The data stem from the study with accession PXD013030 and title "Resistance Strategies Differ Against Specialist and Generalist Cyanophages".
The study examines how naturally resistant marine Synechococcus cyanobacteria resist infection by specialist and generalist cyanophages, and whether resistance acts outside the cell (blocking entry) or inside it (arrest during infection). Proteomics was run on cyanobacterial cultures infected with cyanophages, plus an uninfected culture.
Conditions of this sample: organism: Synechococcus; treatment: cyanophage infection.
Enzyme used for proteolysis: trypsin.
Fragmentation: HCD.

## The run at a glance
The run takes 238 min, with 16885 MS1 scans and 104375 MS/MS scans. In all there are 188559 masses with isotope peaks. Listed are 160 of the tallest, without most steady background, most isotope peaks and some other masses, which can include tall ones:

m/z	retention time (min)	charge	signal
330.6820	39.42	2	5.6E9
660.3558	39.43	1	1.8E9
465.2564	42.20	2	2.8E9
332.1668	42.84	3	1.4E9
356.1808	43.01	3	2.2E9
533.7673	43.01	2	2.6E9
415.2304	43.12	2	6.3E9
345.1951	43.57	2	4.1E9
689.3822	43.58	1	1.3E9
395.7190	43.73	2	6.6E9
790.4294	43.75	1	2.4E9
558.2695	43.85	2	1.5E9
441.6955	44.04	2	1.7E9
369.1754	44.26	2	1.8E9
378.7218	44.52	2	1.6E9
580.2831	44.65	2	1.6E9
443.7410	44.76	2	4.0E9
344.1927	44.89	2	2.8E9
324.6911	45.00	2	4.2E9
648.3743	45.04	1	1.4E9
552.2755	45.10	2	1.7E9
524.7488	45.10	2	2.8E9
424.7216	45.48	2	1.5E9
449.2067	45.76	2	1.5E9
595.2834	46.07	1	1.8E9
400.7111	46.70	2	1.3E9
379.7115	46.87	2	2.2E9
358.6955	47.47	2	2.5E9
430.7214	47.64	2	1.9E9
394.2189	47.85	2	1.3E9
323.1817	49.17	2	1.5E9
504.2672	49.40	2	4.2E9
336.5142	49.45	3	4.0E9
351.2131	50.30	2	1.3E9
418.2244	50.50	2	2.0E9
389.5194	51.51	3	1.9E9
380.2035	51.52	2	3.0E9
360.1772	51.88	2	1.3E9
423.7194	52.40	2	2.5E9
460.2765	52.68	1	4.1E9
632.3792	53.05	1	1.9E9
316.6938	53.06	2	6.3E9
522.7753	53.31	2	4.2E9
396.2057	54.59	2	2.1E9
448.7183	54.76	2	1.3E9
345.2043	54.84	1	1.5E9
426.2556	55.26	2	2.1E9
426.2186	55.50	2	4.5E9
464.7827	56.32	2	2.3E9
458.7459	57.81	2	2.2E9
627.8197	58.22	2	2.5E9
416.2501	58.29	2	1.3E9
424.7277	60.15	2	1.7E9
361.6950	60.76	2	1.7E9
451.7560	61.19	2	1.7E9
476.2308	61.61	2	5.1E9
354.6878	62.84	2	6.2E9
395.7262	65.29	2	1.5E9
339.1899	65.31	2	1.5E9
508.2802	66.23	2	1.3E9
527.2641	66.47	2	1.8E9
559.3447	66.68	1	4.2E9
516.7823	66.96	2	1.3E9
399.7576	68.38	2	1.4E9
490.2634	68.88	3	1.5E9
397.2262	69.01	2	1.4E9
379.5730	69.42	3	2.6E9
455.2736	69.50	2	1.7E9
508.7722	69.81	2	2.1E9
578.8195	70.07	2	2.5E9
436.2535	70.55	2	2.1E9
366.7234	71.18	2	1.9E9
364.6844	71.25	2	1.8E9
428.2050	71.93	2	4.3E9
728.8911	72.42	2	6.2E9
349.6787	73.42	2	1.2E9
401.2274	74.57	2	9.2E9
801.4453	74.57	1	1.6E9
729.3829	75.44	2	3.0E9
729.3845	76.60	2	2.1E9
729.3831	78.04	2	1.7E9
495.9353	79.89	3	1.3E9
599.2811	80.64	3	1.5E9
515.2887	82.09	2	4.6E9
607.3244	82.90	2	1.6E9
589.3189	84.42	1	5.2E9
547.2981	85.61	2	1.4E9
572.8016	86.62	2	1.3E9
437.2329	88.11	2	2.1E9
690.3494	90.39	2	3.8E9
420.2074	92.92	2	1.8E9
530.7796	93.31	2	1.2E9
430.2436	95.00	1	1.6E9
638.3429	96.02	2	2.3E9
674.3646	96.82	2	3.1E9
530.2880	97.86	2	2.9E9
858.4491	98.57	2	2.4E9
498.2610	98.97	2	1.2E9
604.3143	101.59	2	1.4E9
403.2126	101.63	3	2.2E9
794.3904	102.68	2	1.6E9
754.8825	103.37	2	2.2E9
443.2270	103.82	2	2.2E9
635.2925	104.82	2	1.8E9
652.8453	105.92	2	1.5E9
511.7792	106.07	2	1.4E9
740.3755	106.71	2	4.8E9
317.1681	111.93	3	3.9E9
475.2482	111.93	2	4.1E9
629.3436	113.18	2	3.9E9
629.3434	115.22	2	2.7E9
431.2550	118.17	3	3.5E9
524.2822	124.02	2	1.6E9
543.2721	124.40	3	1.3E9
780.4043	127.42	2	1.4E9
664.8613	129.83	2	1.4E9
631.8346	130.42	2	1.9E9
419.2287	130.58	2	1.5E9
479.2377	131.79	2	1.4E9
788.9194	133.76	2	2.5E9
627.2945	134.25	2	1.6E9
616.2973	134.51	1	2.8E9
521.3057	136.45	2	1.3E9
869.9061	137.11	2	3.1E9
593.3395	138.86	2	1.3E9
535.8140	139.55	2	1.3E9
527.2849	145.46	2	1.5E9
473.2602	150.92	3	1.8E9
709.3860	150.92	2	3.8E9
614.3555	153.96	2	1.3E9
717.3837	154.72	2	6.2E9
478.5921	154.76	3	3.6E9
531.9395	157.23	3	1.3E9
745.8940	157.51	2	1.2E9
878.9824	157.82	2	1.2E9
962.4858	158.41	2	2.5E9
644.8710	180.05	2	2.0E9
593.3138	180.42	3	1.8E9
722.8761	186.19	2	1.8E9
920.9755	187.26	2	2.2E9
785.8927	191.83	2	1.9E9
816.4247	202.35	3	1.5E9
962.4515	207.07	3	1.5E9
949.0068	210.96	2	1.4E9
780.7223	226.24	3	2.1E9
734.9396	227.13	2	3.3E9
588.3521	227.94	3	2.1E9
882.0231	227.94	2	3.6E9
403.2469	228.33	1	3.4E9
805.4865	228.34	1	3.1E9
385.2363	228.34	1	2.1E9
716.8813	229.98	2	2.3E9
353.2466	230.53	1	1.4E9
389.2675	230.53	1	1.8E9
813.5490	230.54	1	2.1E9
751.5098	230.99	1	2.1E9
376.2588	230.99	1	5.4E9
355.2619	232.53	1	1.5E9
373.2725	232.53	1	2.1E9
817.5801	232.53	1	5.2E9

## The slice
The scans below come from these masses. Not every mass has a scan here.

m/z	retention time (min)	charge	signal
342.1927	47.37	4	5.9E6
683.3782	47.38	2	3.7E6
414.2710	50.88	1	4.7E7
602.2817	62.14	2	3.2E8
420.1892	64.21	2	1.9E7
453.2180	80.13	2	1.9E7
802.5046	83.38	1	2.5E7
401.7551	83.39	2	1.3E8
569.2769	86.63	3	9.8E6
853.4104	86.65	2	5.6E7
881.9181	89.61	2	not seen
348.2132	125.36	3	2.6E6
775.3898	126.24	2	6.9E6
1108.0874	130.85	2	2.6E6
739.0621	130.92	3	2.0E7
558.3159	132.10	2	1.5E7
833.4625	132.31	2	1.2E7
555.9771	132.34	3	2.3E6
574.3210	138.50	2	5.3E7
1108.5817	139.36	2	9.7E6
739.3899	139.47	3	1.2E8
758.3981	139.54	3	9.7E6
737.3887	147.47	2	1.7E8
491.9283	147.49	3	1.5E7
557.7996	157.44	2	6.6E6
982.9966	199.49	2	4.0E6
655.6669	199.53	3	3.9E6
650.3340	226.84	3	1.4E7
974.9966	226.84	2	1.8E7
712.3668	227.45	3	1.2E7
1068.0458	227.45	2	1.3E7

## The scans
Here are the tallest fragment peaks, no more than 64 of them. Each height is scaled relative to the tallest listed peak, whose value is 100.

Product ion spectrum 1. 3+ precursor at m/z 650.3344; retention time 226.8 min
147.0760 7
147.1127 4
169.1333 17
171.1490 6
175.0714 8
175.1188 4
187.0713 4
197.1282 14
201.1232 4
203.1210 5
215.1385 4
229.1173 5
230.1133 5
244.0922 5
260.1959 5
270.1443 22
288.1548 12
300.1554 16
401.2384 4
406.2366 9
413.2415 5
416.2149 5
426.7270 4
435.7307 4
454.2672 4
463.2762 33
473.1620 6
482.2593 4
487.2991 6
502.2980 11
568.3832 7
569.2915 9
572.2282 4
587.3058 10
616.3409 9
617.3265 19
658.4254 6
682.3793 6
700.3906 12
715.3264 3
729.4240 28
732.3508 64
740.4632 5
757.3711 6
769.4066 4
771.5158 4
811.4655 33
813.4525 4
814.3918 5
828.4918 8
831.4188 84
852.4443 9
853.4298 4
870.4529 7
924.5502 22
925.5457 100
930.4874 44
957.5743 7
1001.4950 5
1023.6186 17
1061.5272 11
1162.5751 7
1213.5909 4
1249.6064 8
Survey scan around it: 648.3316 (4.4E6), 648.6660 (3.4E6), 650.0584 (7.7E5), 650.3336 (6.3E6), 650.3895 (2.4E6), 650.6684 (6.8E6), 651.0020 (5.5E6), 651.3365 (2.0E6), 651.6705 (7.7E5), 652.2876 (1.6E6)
Proposed sequence: SSIIDALSTMVVDDNQLK, very high
Annotated peaks: 831.4188 [y(7)], 732.3508 [y(6)], 930.4874 [y(8)], 270.1443 [b(3)-H2O], 617.3265 [y(5)], 300.1554 [internal IDA], 288.1548 [b(3)], 700.3906 [b(7)], 502.2980 [y(4)], 1061.5272 [y(9)], 587.3058 [b(6)], 569.2915 [b(6)-H2O], 1249.6064 [y(11)], 175.0714 [b(2)], 147.0760 [a(2)], 1162.5751 [y(10)], 870.4529 [b(9)-H2O], 682.3793 [b(7)-H2O], 473.1620 [internal DDNQ], 413.2415 [internal IIDA], 229.1173 [internal ID], 416.2149 [y(7) 2+], 260.1959 [y(2)], 814.3918 [y(7)-NH3], 1001.4950 [b(10)-H2O], 201.1232 [internal SI], 769.4066 [b(8)-H2O], 401.2384 [b(4)], 147.1127 [y(1)], 187.0713 [internal DA], 715.3264 [y(6)-NH3]

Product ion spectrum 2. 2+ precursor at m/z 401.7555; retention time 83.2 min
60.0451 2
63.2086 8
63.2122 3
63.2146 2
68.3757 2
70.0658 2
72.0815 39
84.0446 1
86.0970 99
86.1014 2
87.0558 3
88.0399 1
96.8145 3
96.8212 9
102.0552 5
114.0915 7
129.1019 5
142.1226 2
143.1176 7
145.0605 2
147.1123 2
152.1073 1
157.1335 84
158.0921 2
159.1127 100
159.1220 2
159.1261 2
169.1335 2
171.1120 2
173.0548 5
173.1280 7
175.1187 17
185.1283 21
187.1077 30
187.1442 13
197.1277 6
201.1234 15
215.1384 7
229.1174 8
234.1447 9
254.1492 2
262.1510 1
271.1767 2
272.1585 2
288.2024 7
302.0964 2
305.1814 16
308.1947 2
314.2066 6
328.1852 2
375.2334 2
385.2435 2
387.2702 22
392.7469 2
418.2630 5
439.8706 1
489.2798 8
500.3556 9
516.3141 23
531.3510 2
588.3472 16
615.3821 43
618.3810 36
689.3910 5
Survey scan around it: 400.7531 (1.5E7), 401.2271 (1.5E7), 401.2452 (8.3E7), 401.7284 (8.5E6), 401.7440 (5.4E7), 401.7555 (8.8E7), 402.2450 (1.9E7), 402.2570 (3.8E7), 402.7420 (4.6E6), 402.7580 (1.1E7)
Proposed sequence: AISLIASK, very high
Annotated peaks: 86.0970 [imm L/I], 157.1335 [a(2)], 618.3810 [y(6)], 185.1283 [b(2)], 305.1814 [y(3)], 201.1234 [y(4)-NH3 2+], 234.1447 [y(2)], 314.2066 [internal ISL], 418.2630 [y(4)], 129.1019 [y(1)-H2O], 385.2435 [b(4)], 147.1123 [y(1)], 272.1585 [b(3)], 531.3510 [y(5)], 254.1492 [b(3)-H2O], 60.0451 [imm S], 392.7469 [precursor-H2O 2+]

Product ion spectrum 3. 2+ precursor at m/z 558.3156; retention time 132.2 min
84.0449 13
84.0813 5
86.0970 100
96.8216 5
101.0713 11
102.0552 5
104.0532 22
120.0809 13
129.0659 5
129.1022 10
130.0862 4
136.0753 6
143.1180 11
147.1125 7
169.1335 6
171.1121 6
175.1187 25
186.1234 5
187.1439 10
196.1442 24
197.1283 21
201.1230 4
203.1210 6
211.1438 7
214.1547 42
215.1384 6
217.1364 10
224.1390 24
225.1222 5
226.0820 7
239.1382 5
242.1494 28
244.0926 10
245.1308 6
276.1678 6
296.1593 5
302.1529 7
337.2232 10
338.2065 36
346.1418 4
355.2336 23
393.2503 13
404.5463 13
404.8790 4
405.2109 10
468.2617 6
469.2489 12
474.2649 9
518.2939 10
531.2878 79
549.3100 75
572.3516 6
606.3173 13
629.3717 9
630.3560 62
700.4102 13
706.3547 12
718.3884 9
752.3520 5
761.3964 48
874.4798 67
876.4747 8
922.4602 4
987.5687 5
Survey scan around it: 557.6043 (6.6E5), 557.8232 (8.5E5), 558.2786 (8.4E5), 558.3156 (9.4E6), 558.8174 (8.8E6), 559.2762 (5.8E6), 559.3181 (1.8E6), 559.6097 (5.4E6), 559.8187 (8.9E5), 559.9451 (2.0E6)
Proposed sequence: QLLMVGGIER, very high
Annotated peaks: 86.0970 [imm L/I], 531.2878 [y(5)], 549.3100 [precursor-H2O 2+], 874.4798 [y(8)], 630.3560 [y(6)], 761.3964 [y(7)], 214.1547 [a(2)], 338.2065 [b(3)-NH3], 242.1494 [b(2)], 175.1187 [y(1)], 224.1390 [b(2)-H2O], 355.2336 [b(3)], 104.0532 [imm M], 84.0449 [imm E-H2O], 469.2489 [b(4)-NH3], 101.0713 [a(1)], 217.1364 [internal LM-CO], 337.2232 [b(3)-H2O], 474.2649 [y(4)], 245.1308 [internal LM], 468.2617 [b(4)-H2O], 102.0552 [imm E], 987.5687 [y(9)], 225.1222 [b(2)-NH3]
Looks chimeric with: GIMLAGGGALVR (2+, m/z 557.82): 171.1121 [b(2)], 302.1529 [b(3)], 572.3516 [y(6)], 629.3717 [y(7)], 700.4102 [y(8)]

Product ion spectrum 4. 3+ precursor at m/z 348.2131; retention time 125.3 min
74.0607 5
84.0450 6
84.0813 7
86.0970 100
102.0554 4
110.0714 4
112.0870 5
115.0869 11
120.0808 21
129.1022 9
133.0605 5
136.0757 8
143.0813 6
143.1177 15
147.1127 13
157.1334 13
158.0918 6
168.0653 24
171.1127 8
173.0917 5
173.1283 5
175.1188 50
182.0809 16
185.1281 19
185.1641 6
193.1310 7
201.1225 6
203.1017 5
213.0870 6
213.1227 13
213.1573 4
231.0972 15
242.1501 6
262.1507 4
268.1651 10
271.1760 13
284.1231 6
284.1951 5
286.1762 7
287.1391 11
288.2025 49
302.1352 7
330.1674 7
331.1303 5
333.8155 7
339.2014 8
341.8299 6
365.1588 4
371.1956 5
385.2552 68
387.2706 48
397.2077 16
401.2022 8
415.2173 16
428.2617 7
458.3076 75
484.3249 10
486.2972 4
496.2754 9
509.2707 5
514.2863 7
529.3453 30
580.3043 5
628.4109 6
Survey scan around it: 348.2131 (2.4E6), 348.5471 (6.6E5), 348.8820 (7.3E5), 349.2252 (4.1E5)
Proposed sequence: LATEVAAVLR, very high
Annotated peaks: 86.0970 [imm L/I], 458.3076 [y(4)], 175.1188 [y(1)], 288.2025 [y(2)], 387.2706 [y(3)], 529.3453 [y(5)], 185.1281 [b(2)], 415.2173 [b(4)], 397.2077 [b(4)-H2O], 143.1177 [internal VA-CO], 231.0972 [internal TE], 271.1760 [y(2)-NH3], 157.1334 [a(2)], 115.0869 [internal AA-CO], 268.1651 [b(3)-H2O], 496.2754 [b(5)-H2O], 171.1127 [internal VA], 401.2022 [internal ATEV], 330.1674 [internal TEV], 514.2863 [b(5)], 286.1762 [b(3)], 302.1352 [internal ATE], 185.1641 [internal VL-CO], 158.0918 [y(1)-NH3], 284.1231 [internal ATE-H2O], 213.0870 [internal TE-H2O], 84.0450 [imm E-H2O], 143.0813 [internal AA], 242.1501 [internal VAA], 628.4109 [y(6)], 173.0917 [internal AT], 112.0870 [imm R-NH3], 74.0607 [imm T], 284.1951 [internal AVL], 203.1017 [internal TE-CO], 213.1573 [internal VL], 102.0554 [imm E]

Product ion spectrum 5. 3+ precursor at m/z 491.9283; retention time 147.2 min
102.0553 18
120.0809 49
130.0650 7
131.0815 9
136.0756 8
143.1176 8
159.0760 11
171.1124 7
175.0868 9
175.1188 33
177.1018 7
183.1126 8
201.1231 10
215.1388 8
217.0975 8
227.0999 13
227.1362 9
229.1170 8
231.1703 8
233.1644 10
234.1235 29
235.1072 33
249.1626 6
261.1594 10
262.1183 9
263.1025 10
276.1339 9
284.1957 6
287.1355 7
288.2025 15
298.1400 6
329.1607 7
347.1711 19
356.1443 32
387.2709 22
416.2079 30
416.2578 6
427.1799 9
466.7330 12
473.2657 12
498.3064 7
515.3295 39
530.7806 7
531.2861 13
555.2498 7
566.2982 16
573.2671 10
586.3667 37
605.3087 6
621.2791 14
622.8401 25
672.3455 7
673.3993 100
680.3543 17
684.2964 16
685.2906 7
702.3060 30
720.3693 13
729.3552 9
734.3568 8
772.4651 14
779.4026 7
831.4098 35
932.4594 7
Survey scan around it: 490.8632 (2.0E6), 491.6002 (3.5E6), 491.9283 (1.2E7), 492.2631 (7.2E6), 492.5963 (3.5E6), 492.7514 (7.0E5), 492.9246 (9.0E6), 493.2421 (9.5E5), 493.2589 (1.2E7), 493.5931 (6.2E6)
Proposed sequence: QFAPEEVSAQVLR, very high
Annotated peaks: 673.3993 [y(6)], 120.0809 [imm F], 515.3295 [y(4)], 586.3667 [y(5)], 175.1188 [y(1)], 356.1443 [internal PEE], 702.3060 [b(6)], 387.2709 [y(3)], 347.1711 [b(3)], 102.0553 [imm E], 684.2964 [b(6)-H2O], 288.2025 [y(2)], 772.4651 [y(7)], 159.0760 [internal SA], 201.1231 [internal EV-CO], 573.2671 [b(5)], 131.0815 [internal SA-CO], 276.1339 [b(2)], 427.1799 [internal APEE], 229.1170 [internal EV], 555.2498 [b(5)-H2O], 329.1607 [b(3)-H2O], 498.3064 [y(4)-NH3], 287.1355 [internal SAQ], 298.1400 [internal APE]

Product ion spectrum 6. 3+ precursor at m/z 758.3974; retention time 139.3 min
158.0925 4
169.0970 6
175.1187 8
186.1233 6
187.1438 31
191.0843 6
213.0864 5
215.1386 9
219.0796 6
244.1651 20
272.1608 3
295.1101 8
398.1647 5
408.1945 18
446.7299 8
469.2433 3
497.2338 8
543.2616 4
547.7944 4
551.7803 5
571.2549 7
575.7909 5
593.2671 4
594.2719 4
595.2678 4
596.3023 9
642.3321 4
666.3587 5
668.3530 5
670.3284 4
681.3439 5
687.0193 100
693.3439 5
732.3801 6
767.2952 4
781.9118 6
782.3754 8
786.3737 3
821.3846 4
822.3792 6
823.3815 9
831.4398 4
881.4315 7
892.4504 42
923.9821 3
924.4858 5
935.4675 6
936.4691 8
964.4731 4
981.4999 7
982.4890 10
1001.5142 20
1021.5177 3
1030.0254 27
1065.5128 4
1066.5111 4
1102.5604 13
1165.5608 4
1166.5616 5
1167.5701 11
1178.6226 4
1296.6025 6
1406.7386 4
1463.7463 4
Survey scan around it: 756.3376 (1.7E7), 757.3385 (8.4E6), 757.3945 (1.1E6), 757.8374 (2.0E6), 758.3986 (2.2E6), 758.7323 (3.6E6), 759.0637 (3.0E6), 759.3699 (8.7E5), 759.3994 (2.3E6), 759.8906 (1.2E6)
Proposed sequence: TLPNGQVVGEVTK(+58.01)PETINYR, very low
Annotated peaks: 687.0193 [y(18) 3+], 892.4504 [y(7)], 187.1438 [a(2)], 1030.0254 [y(18) 2+], 215.1386 [b(2)], 446.7299 [y(7) 2+], 175.1187 [y(1)], 981.4999 [y(17) 2+], 666.3587 [y(5)], 924.4858 [y(16) 2+], 158.0925 [y(1)-NH3], 1021.5177 [y(18)-NH3 2+]

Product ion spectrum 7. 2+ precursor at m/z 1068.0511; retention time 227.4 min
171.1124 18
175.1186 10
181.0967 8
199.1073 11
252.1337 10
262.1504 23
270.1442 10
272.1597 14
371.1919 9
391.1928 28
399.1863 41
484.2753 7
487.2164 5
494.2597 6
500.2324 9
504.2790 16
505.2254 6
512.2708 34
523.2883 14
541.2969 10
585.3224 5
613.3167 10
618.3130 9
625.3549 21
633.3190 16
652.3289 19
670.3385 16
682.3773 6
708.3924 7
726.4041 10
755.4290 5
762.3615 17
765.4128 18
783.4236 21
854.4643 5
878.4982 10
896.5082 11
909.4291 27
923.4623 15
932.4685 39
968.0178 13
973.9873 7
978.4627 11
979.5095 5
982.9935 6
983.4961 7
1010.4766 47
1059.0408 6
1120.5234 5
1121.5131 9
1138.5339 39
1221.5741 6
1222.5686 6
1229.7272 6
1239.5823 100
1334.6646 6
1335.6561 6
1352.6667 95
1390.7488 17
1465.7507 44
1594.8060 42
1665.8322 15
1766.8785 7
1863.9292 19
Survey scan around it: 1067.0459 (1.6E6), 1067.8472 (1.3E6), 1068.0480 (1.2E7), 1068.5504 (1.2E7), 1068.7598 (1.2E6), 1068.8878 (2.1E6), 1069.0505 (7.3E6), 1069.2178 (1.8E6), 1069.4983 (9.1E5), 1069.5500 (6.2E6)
Proposed sequence: GLTPTAEILTQTFEEIESR, very high
Annotated peaks: 1239.5823 [y(10)], 1352.6667 [y(11)], 1010.4766 [y(8)], 1465.7507 [y(12)], 1594.8060 [y(13)], 399.1863 [internal PTAE], 932.4685 [y(16) 2+], 1138.5339 [y(9)], 512.2708 [internal PTAEI], 391.1928 [y(3)], 909.4291 [y(7)], 262.1504 [y(2)], 625.3549 [internal PTAEIL], 783.4236 [b(8)], 1863.9292 [y(16)], 652.3289 [b(7)-H2O], 171.1124 [b(2)], 765.4128 [b(8)-H2O], 762.3615 [y(6)], 670.3385 [b(7)], 633.3190 [y(5)], 504.2790 [y(4)], 1665.8322 [y(14)], 923.4623 [y(16)-H2O 2+], 272.1597 [b(3)], 523.2883 [b(6)-H2O], 199.1073 [internal TP], 896.5082 [b(9)], 270.1442 [internal PTA], 541.2969 [b(6)], 878.4982 [b(9)-H2O], 252.1337 [internal PTA-H2O], 175.1186 [y(1)], 1121.5131 [y(9)-NH3], 371.1919 [internal TPTA], 181.0967 [internal TP-H2O], 983.4961 [y(17) 2+ isotope], 1766.8785 [y(15)], 973.9873 [y(17)-H2O 2+], 1222.5686 [y(10)-H2O isotope], 1059.0408 [precursor-H2O 2+], 1334.6646 [y(11)-H2O], 1221.5741 [y(10)-H2O], 982.9935 [y(17) 2+], 755.4290 [a(8)], 1120.5234 [y(9)-H2O]

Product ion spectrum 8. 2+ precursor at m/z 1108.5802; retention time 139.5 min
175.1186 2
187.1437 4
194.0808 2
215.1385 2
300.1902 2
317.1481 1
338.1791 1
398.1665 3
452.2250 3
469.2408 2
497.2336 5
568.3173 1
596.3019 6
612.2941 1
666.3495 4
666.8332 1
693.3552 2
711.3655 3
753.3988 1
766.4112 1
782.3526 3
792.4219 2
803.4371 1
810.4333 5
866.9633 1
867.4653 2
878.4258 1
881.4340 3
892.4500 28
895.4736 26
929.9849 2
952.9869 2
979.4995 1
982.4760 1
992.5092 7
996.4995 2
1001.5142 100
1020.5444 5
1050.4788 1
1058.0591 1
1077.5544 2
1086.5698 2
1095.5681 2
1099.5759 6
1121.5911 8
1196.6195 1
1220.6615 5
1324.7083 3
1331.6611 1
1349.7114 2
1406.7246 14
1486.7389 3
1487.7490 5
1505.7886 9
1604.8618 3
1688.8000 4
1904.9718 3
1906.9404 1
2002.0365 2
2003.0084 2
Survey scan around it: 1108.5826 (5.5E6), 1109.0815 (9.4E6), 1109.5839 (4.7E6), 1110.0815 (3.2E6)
Proposed sequence: TLPN(+0.98)GQVVGEVTKPETINYR, very high
Annotated peaks: 1001.5142 [y(18) 2+], 892.4500 [y(7)], 895.4736 [y(16) 2+], 1406.7246 [y(12)], 1505.7886 [y(13)], 1121.5911 [y(9)], 992.5092 [y(18)-H2O 2+], 1099.5759 [precursor-H2O 2+], 596.3019 [internal PN(+0.98)GQVV], 1020.5444 [y(8)], 497.2336 [internal PN(+0.98)GQV], 1220.6615 [y(10)], 810.4333 [b(8)], 666.3495 [y(5)], 187.1437 [a(2)], 452.2250 [y(3)], 711.3655 [b(7)], 1604.8618 [y(14)], 1904.9718 [y(17)], 398.1665 [internal PN(+0.98)GQ], 1324.7083 [b(13)], 175.1186 [y(1)], 952.9869 [y(17) 2+], 1095.5681 [b(11)], 792.4219 [b(8)-H2O], 215.1385 [b(2)], 2002.0365 [y(18)], 996.4995 [b(10)], 867.4653 [y(15) 2+ isotope], 1349.7114 [y(11)], 1077.5544 [b(11)-H2O], 693.3552 [b(7)-H2O], 866.9633 [y(15) 2+], 753.3988 [y(13) 2+], 1058.0591 [y(19) 2+], 338.1791 [y(2)], 1196.6195 [b(12)], 612.2941 [b(6)]

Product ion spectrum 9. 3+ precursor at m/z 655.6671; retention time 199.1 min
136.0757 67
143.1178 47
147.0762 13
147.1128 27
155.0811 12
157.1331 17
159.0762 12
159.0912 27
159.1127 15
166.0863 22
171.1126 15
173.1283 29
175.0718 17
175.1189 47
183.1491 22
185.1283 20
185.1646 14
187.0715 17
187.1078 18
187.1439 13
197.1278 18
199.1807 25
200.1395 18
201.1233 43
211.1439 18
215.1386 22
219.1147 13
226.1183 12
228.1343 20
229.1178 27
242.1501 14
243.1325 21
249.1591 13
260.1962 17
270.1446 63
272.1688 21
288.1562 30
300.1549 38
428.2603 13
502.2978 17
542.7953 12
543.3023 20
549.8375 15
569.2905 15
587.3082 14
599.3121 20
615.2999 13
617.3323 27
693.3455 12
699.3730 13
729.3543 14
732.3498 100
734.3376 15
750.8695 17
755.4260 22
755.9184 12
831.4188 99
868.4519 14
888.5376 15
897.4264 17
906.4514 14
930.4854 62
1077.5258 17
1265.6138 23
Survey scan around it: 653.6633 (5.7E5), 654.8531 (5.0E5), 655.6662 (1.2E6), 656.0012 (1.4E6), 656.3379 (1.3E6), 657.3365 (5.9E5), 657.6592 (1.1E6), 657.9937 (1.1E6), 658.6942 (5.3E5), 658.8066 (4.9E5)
Compared with scan 1, the neutral mass is about 16.00 Da heavier. Recurring here: scan 1's b(6), y(1), y(2), y(4), y(5), y(6), y(7) and y(8). Moved by the same mass: that scan's y(9) to 1077.5258, y(11) to 1265.6138.
Proposed sequence: SSIIDALSTM(+15.99)VVDDNQLK, very high
Annotated peaks: 732.3498 [y(6)], 831.4188 [y(7)], 270.1446 [b(3)-H2O], 930.4854 [y(8)], 300.1549 [internal IDA], 288.1562 [b(3)], 147.1128 [y(1)], 617.3323 [y(5)], 1265.6138 [y(11)], 599.3121 [y(5)-H2O], 1077.5258 [y(9)], 502.2978 [y(4)], 260.1962 [y(2)], 175.0718 [b(2)], 569.2905 [b(6)-H2O], 587.3082 [b(6)], 147.0762 [a(2)]

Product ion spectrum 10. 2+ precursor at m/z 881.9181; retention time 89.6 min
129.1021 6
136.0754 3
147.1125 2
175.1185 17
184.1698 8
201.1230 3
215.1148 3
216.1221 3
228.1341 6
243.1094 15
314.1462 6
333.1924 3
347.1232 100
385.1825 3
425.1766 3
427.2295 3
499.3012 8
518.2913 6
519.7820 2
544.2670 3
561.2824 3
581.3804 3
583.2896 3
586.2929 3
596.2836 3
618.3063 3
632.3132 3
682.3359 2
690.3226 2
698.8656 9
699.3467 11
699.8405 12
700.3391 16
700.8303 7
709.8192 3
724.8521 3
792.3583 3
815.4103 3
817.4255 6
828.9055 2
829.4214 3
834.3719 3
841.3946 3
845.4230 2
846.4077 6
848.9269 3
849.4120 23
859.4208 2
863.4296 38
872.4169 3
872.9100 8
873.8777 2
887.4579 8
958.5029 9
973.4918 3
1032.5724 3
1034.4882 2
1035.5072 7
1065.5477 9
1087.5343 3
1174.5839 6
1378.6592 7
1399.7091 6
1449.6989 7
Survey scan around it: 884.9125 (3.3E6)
Proposed sequence: (+57.02)-NAAAGFSEAPTASATPSR, very low
Annotated peaks: 175.1185 [y(1)], 243.1094 [b(2)], 958.5029 [y(10)], 872.9100 [precursor-H2O 2+], 887.4579 [y(9)], 1449.6989 [y(15)], 1378.6592 [y(14)], 1174.5839 [y(12)], 314.1462 [b(3)], 385.1825 [b(4)], 425.1766 [b(5)-NH3], 544.2670 [y(11) 2+], 1087.5343 [y(11)], 215.1148 [a(2)]

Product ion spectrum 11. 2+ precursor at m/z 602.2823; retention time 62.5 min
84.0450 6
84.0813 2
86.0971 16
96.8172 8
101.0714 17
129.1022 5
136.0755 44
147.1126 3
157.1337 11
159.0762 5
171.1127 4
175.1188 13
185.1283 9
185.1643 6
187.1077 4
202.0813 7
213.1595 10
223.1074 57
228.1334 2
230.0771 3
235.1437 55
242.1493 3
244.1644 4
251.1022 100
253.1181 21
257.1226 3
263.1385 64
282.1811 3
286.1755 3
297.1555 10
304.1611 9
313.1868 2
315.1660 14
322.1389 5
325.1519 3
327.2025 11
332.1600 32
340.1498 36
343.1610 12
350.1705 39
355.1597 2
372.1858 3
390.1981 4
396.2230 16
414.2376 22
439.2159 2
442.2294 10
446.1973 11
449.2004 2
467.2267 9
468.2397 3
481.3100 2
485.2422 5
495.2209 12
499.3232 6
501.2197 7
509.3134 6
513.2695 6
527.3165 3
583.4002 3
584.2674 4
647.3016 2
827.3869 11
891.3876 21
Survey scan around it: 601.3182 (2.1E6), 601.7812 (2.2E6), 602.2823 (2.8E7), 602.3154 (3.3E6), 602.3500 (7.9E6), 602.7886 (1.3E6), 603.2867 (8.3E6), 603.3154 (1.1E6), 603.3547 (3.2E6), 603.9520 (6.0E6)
Proposed sequence: ALQPM(+15.99)EVDER, high
Annotated peaks: 891.3876 [y(7)], 101.0714 [imm Q], 86.0971 [imm L/I], 175.1188 [y(1)], 827.3869 [y(7)-CH4SO], 157.1337 [a(2)], 446.1973 [y(7) 2+], 185.1283 [b(2)], 304.1611 [y(2)], 501.2197 [y(8)-H2O 2+], 84.0450 [imm E-H2O], 647.3016 [y(5)], 313.1868 [b(3)]

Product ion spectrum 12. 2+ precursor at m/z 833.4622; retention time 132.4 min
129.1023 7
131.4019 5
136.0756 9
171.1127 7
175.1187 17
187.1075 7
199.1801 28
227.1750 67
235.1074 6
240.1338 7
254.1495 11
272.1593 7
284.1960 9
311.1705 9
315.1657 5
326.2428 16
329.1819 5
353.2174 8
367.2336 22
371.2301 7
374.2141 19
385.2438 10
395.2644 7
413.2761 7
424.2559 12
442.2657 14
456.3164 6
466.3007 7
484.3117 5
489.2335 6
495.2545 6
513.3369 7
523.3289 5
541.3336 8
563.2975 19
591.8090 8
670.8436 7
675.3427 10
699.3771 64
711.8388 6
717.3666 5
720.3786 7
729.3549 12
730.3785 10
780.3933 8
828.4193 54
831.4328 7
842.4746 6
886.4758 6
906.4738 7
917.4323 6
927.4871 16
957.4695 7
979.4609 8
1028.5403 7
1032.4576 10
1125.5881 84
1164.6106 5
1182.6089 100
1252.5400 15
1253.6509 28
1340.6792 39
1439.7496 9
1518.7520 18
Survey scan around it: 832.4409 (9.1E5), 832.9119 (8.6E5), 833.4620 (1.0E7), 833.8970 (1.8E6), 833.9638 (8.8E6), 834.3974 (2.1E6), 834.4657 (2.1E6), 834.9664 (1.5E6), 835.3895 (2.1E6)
Proposed sequence: LLVSAGPTVEPIDQAR, very high
Annotated peaks: 1182.6089 [y(11)], 1125.5881 [y(10)], 227.1750 [b(2)], 699.3771 [y(6)], 828.4193 [y(7)], 1340.6792 [y(13)], 1253.6509 [y(12)], 199.1801 [a(2)], 374.2141 [y(3)], 563.2975 [y(10) 2+], 175.1187 [y(1)], 326.2428 [b(3)], 927.4871 [y(8)], 1439.7496 [y(14)], 591.8090 [y(11) 2+], 541.3336 [b(6)], 187.1075 [internal VS], 466.3007 [b(5)-H2O], 413.2761 [b(4)], 395.2644 [b(4)-H2O], 1028.5403 [y(9)], 720.3786 [y(14) 2+], 513.3369 [a(6)], 371.2301 [internal LVSA], 670.8436 [y(13) 2+], 456.3164 [a(5)], 484.3117 [b(5)], 315.1657 [internal VSAG]

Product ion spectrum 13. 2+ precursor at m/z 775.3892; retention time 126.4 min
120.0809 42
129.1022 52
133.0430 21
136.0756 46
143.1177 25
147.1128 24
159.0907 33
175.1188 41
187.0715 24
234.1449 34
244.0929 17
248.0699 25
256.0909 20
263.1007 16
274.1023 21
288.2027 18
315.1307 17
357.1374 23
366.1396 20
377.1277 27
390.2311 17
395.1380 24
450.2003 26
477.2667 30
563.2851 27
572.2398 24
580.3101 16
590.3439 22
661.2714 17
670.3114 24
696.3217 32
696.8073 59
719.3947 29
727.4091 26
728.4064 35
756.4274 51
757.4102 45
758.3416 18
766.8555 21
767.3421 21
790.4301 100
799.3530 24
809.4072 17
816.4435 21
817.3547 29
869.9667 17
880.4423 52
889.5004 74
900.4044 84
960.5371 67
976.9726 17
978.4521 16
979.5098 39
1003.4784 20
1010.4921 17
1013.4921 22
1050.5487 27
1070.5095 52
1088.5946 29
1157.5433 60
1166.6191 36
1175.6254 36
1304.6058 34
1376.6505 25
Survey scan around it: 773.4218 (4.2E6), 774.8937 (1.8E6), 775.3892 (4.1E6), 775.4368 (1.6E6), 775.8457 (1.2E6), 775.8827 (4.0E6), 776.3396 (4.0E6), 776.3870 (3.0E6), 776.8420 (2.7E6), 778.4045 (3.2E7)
Proposed sequence: ADSTSQAVAELSGVSK, very high
Annotated peaks: 790.4301 [y(8)], 889.5004 [y(9)], 960.5371 [y(10)], 129.1022 [y(1)-H2O], 1175.6254 [y(12)], 234.1449 [y(2)], 477.2667 [y(5)], 1088.5946 [y(11)], 719.3947 [y(7)], 147.1128 [y(1)], 187.0715 [b(2)], 357.1374 [b(4)-H2O], 274.1023 [b(3)], 256.0909 [b(3)-H2O], 390.2311 [y(4)]

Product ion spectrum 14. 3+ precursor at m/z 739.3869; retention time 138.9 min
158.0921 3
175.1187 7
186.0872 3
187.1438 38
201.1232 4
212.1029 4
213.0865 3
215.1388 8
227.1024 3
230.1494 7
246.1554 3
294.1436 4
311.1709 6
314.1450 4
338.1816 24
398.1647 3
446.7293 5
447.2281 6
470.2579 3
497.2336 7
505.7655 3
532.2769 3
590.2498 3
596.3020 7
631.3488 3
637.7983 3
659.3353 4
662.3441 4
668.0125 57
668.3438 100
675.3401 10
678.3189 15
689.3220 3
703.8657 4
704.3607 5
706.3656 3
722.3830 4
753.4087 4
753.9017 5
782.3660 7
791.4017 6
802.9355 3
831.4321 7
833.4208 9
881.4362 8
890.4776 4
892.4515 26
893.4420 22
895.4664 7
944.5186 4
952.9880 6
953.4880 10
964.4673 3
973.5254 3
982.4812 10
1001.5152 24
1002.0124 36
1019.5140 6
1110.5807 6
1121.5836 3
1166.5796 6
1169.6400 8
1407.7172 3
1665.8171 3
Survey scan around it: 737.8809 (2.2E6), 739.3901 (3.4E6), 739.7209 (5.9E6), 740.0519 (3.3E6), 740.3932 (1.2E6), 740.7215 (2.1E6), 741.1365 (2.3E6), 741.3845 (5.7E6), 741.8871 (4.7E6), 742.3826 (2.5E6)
Same neutral mass as scan 8, in a different charge state. The peaks in common include that scan's b(2), y(1), y(2), y(7), y(9), y(16) 2+, y(17) 2+ and y(18) 2+.
Proposed sequence: TLPN(+0.98)GQVVGEVTKPETINYR, moderate
Annotated peaks: 668.3438 [y(18) 3+ isotope], 668.0125 [y(18) 3+], 187.1438 [a(2)], 1002.0124 [y(18) 2+ isotope], 892.4515 [y(7)], 338.1816 [y(2)], 1001.5152 [y(18) 2+], 953.4880 [y(17) 2+ isotope], 215.1388 [b(2)], 596.3020 [internal PN(+0.98)GQVV], 175.1187 [y(1)], 497.2336 [internal PN(+0.98)GQV], 895.4664 [y(16) 2+], 447.2281 [y(7) 2+ isotope], 952.9880 [y(17) 2+], 446.7293 [y(7) 2+], 704.3607 [y(12) 2+ isotope], 703.8657 [y(12) 2+], 398.1647 [internal PN(+0.98)GQ], 802.9355 [y(14) 2+], 1121.5836 [y(9)], 158.0921 [y(1)-NH3]

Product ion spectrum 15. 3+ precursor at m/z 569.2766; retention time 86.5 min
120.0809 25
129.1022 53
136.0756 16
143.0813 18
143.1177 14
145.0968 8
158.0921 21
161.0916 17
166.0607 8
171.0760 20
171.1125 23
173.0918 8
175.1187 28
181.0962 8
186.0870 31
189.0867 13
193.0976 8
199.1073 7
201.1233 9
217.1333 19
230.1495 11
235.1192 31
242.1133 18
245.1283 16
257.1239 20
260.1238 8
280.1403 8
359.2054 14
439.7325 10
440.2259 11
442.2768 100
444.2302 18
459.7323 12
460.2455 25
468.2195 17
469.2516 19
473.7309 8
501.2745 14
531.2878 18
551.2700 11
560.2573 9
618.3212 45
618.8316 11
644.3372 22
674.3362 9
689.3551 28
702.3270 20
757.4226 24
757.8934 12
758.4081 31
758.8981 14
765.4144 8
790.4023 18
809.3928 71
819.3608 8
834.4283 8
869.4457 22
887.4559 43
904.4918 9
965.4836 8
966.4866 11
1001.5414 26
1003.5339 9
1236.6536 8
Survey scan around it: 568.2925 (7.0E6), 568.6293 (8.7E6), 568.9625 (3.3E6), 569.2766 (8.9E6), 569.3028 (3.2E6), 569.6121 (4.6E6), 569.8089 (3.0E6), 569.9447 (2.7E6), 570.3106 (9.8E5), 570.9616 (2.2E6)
Proposed sequence: NAAAGFSEAPTASATPSR, very high
Annotated peaks: 618.3212 [y(6)], 887.4559 [y(9)], 186.0870 [b(2)], 175.1187 [y(1)], 689.3551 [y(7)], 120.0809 [imm F], 460.2455 [y(4)], 869.4457 [y(9)-H2O], 158.0921 [a(2)], 257.1239 [b(3)], 790.4023 [y(8)], 242.1133 [internal TAS-H2O], 531.2878 [y(5)], 444.2302 [y(9) 2+], 359.2054 [y(3)], 819.3608 [b(9)], 260.1238 [internal TAS]

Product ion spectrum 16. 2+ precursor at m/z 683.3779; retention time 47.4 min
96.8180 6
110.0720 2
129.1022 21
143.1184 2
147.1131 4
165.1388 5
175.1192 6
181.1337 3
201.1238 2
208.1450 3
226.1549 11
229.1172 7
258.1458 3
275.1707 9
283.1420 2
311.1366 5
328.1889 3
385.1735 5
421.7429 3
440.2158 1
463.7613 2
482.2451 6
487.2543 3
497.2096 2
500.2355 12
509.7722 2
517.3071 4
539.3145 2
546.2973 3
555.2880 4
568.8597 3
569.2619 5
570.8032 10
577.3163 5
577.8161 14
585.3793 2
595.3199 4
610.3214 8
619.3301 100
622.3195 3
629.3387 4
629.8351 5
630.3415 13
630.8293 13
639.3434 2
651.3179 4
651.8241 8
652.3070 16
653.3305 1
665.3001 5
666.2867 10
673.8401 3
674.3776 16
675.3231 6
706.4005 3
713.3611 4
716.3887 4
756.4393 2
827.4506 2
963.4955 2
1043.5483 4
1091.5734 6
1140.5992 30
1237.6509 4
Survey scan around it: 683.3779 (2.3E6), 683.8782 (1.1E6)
Proposed sequence: KPPSAELRPDQK, very high
Annotated peaks: 619.3301 [y(11) 2+], 1140.5992 [y(10)], 129.1022 [y(1)-H2O], 674.3776 [precursor-H2O 2+], 226.1549 [b(2)], 570.8032 [y(10) 2+], 275.1707 [y(2)], 610.3214 [b(6)], 1091.5734 [b(10)], 385.1735 [internal PSAE], 147.1131 [y(1)], 1237.6509 [y(11)], 1043.5483 [y(9)], 208.1450 [b(2)-H2O], 546.2973 [b(10) 2+], 258.1458 [y(2)-NH3], 487.2543 [y(4)], 756.4393 [y(6)]

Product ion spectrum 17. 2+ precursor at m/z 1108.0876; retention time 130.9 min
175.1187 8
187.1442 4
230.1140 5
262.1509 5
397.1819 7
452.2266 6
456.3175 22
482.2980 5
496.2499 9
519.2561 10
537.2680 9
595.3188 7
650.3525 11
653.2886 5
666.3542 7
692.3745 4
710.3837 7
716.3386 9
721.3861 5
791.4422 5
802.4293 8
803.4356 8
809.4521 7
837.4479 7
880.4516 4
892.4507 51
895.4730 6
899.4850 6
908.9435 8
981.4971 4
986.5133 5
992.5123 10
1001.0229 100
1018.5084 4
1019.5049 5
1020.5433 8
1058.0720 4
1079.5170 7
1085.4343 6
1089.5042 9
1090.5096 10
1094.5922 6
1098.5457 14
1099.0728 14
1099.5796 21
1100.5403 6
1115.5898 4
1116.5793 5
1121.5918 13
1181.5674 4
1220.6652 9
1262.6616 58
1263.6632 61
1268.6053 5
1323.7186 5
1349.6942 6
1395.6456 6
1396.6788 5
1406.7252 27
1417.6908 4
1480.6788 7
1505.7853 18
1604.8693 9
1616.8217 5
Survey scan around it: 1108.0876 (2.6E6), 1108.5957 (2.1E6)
Relative to scan 8, the neutral mass is about 0.99 Da lighter. The peaks in common include scan 8's y(8), y(9), y(10), y(11), y(12), y(13), y(14) and y(16) 2+. Moved by the same mass, divided by the ion's charge: that scan's b(7) to 710.3837, b(8) to 809.4521, b(11) to 1094.5922, b(13) to 1323.7186, y(18) 2+ to 1001.0229.
Proposed sequence: TLPNGQVVGEVTKPETINYR, very high
Annotated peaks: 1001.0229 [y(18) 2+], 892.4507 [y(7)], 1406.7252 [y(12)], 1099.5796 [precursor-NH3 2+], 1505.7853 [y(13)], 1099.0728 [precursor-H2O 2+], 1121.5918 [y(9)], 992.5123 [y(18)-NH3 2+], 1220.6652 [y(10)], 1604.8693 [y(14)], 496.2499 [internal PNGQV], 1020.5433 [y(8)], 175.1187 [y(1)], 809.4521 [b(8)], 666.3542 [y(5)], 595.3188 [internal PNGQVV], 710.3837 [b(7)], 397.1819 [internal PNGQ], 1094.5922 [b(11)], 1349.6942 [y(11)], 452.2266 [y(3)], 895.4730 [y(16) 2+], 791.4422 [b(8)-H2O], 1323.7186 [b(13)], 187.1442 [a(2)], 692.3745 [b(7)-H2O]

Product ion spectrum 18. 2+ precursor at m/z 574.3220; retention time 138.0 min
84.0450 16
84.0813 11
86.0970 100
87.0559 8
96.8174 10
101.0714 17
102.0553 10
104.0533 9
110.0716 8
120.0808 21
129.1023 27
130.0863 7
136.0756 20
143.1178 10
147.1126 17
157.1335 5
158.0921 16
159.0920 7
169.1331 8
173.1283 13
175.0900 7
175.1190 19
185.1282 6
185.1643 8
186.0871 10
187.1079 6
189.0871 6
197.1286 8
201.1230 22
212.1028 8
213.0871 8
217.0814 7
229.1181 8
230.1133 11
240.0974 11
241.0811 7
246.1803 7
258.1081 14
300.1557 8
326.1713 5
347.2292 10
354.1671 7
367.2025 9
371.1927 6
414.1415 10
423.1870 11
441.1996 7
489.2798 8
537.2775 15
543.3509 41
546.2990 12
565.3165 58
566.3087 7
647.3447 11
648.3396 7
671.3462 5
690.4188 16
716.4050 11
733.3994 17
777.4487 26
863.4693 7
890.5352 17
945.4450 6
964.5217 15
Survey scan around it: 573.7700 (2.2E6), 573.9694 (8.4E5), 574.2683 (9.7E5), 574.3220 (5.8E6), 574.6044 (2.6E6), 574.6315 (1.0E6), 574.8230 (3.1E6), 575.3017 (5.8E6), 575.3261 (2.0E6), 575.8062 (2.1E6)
Proposed sequence: QELSFPVTVK, very high
Annotated peaks: 86.0970 [imm L/I], 565.3165 [precursor-H2O 2+], 543.3509 [y(5)], 129.1023 [y(1)-H2O], 777.4487 [y(7)], 201.1230 [internal LS], 120.0808 [imm F], 890.5352 [y(8)], 147.1126 [y(1)], 101.0714 [a(1)], 84.0450 [imm E-H2O], 690.4188 [y(6)], 258.1081 [b(2)], 173.1283 [internal LS-CO], 84.0813 [imm K-NH3], 240.0974 [b(2)-H2O], 230.1133 [a(2)], 102.0553 [imm E], 347.2292 [y(3)], 169.1331 [internal PV-CO], 197.1286 [internal PV], 130.0863 [y(1)-NH3], 441.1996 [b(4)-NH3], 246.1803 [y(2)], 354.1671 [b(3)-NH3], 241.0811 [b(2)-NH3], 371.1927 [b(3)]

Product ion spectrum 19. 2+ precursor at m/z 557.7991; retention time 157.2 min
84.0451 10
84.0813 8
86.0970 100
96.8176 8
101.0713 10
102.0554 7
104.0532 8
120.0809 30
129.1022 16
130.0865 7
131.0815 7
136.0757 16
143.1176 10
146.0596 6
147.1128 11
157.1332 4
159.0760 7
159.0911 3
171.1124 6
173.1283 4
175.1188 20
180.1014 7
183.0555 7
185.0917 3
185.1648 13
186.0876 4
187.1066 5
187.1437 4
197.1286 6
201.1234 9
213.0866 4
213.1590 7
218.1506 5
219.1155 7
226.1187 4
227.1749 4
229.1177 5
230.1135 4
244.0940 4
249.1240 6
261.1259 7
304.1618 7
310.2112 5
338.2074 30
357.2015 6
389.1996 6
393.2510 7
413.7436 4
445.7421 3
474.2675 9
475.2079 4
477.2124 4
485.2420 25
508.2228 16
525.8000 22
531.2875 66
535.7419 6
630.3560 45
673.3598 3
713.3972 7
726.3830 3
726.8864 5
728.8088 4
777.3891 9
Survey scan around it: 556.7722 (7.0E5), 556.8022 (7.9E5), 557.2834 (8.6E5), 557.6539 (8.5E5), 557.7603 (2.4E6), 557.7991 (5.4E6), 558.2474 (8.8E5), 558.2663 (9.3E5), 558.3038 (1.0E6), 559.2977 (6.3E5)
Compared with scan 3, the neutral mass is about 1.03 Da lighter. Recurring here: scan 3's y(1), y(4), y(5) and y(6).
Proposed sequence: (-17.03)-QLLM(+15.99)VGGIER, very high
Annotated peaks: 86.0970 [imm L/I], 531.2875 [y(5)], 630.3560 [y(6)], 338.2074 [b(3)], 485.2420 [b(4)], 525.8000 [precursor-CH4SO 2+], 175.1188 [y(1)], 84.0451 [a(1)], 143.1176 [internal GI-CO], 101.0713 [imm Q], 777.3891 [y(7)], 474.2675 [y(4)], 104.0532 [imm M], 304.1618 [y(2)], 261.1259 [internal LM(+15.99)], 713.3972 [y(7)-CH4SO], 102.0554 [imm E], 389.1996 [y(7) 2+], 171.1124 [internal GI], 357.2015 [y(7)-CH4SO 2+], 197.1286 [a(2)], 310.2112 [a(3)], 413.7436 [y(8)-CH4SO 2+], 227.1749 [internal LL], 445.7421 [y(8) 2+]

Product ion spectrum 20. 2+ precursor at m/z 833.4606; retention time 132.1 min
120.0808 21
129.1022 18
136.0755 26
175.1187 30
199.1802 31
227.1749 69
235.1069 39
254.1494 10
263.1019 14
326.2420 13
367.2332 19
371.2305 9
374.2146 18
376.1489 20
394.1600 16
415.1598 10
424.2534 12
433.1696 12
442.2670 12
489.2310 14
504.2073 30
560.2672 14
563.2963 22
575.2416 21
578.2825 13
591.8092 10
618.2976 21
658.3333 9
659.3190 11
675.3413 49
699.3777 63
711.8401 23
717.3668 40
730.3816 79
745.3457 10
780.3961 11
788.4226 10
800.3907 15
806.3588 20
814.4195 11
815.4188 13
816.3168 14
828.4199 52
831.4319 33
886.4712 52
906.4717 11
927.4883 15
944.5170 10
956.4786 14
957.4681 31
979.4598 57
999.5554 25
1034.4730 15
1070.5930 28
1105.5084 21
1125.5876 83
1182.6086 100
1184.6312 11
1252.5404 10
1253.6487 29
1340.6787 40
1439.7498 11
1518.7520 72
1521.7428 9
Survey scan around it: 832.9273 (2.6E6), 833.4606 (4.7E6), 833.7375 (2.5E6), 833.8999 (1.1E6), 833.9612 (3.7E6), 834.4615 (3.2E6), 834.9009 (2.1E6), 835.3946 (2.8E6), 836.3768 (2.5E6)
The same precursor as scan 12 and at about the same time. Recurring here: that scan's y(8), y(10), y(10) 2+, y(11), y(11) 2+, y(12), y(13) and y(14).
Proposed sequence: LLVSAGPTVEPIDQAR, very high
Annotated peaks: 1182.6086 [y(11)], 1125.5876 [y(10)], 227.1749 [b(2)], 699.3777 [y(6)], 828.4199 [y(7)], 1340.6787 [y(13)], 199.1802 [a(2)], 175.1187 [y(1)], 1253.6487 [y(12)], 563.2963 [y(10) 2+], 374.2146 [y(3)], 927.4883 [y(8)], 326.2420 [b(3)], 1439.7498 [y(14)], 591.8092 [y(11) 2+], 371.2305 [internal LVSA]

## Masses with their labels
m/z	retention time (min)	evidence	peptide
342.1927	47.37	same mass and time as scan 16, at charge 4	KPPSAELRPDQK
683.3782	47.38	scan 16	KPPSAELRPDQK
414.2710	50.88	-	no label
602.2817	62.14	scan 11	ALQPM(+15.99)EVDER
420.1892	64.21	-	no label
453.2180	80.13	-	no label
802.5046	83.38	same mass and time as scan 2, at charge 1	AISLIASK
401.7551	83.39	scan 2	AISLIASK
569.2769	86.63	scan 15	NAAAGFSEAPTASATPSR
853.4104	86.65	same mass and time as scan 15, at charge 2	NAAAGFSEAPTASATPSR
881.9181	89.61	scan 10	(+57.02)-NAAAGFSEAPTASATPSR (only a guess)
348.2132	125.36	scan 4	LATEVAAVLR
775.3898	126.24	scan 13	ADSTSQAVAELSGVSK
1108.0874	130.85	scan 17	TLPNGQVVGEVTKPETINYR
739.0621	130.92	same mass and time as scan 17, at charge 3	TLPNGQVVGEVTKPETINYR
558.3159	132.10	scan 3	QLLMVGGIER
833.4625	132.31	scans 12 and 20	LLVSAGPTVEPIDQAR
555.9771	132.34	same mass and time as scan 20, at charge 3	LLVSAGPTVEPIDQAR
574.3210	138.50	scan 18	QELSFPVTVK
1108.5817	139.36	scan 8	TLPN(+0.98)GQVVGEVTKPETINYR
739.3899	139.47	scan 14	TLPN(+0.98)GQVVGEVTKPETINYR (uncertain)
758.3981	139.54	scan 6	TLPNGQVVGEVTK(+58.01)PETINYR (only a guess)
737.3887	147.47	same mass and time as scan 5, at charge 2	QFAPEEVSAQVLR
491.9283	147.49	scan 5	QFAPEEVSAQVLR
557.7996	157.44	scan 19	(-17.03)-QLLM(+15.99)VGGIER
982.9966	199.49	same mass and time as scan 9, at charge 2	SSIIDALSTM(+15.99)VVDDNQLK
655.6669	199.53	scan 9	SSIIDALSTM(+15.99)VVDDNQLK
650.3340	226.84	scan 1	SSIIDALSTMVVDDNQLK
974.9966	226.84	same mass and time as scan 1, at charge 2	SSIIDALSTMVVDDNQLK
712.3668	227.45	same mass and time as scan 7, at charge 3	GLTPTAEILTQTFEEIESR
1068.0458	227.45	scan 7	GLTPTAEILTQTFEEIESR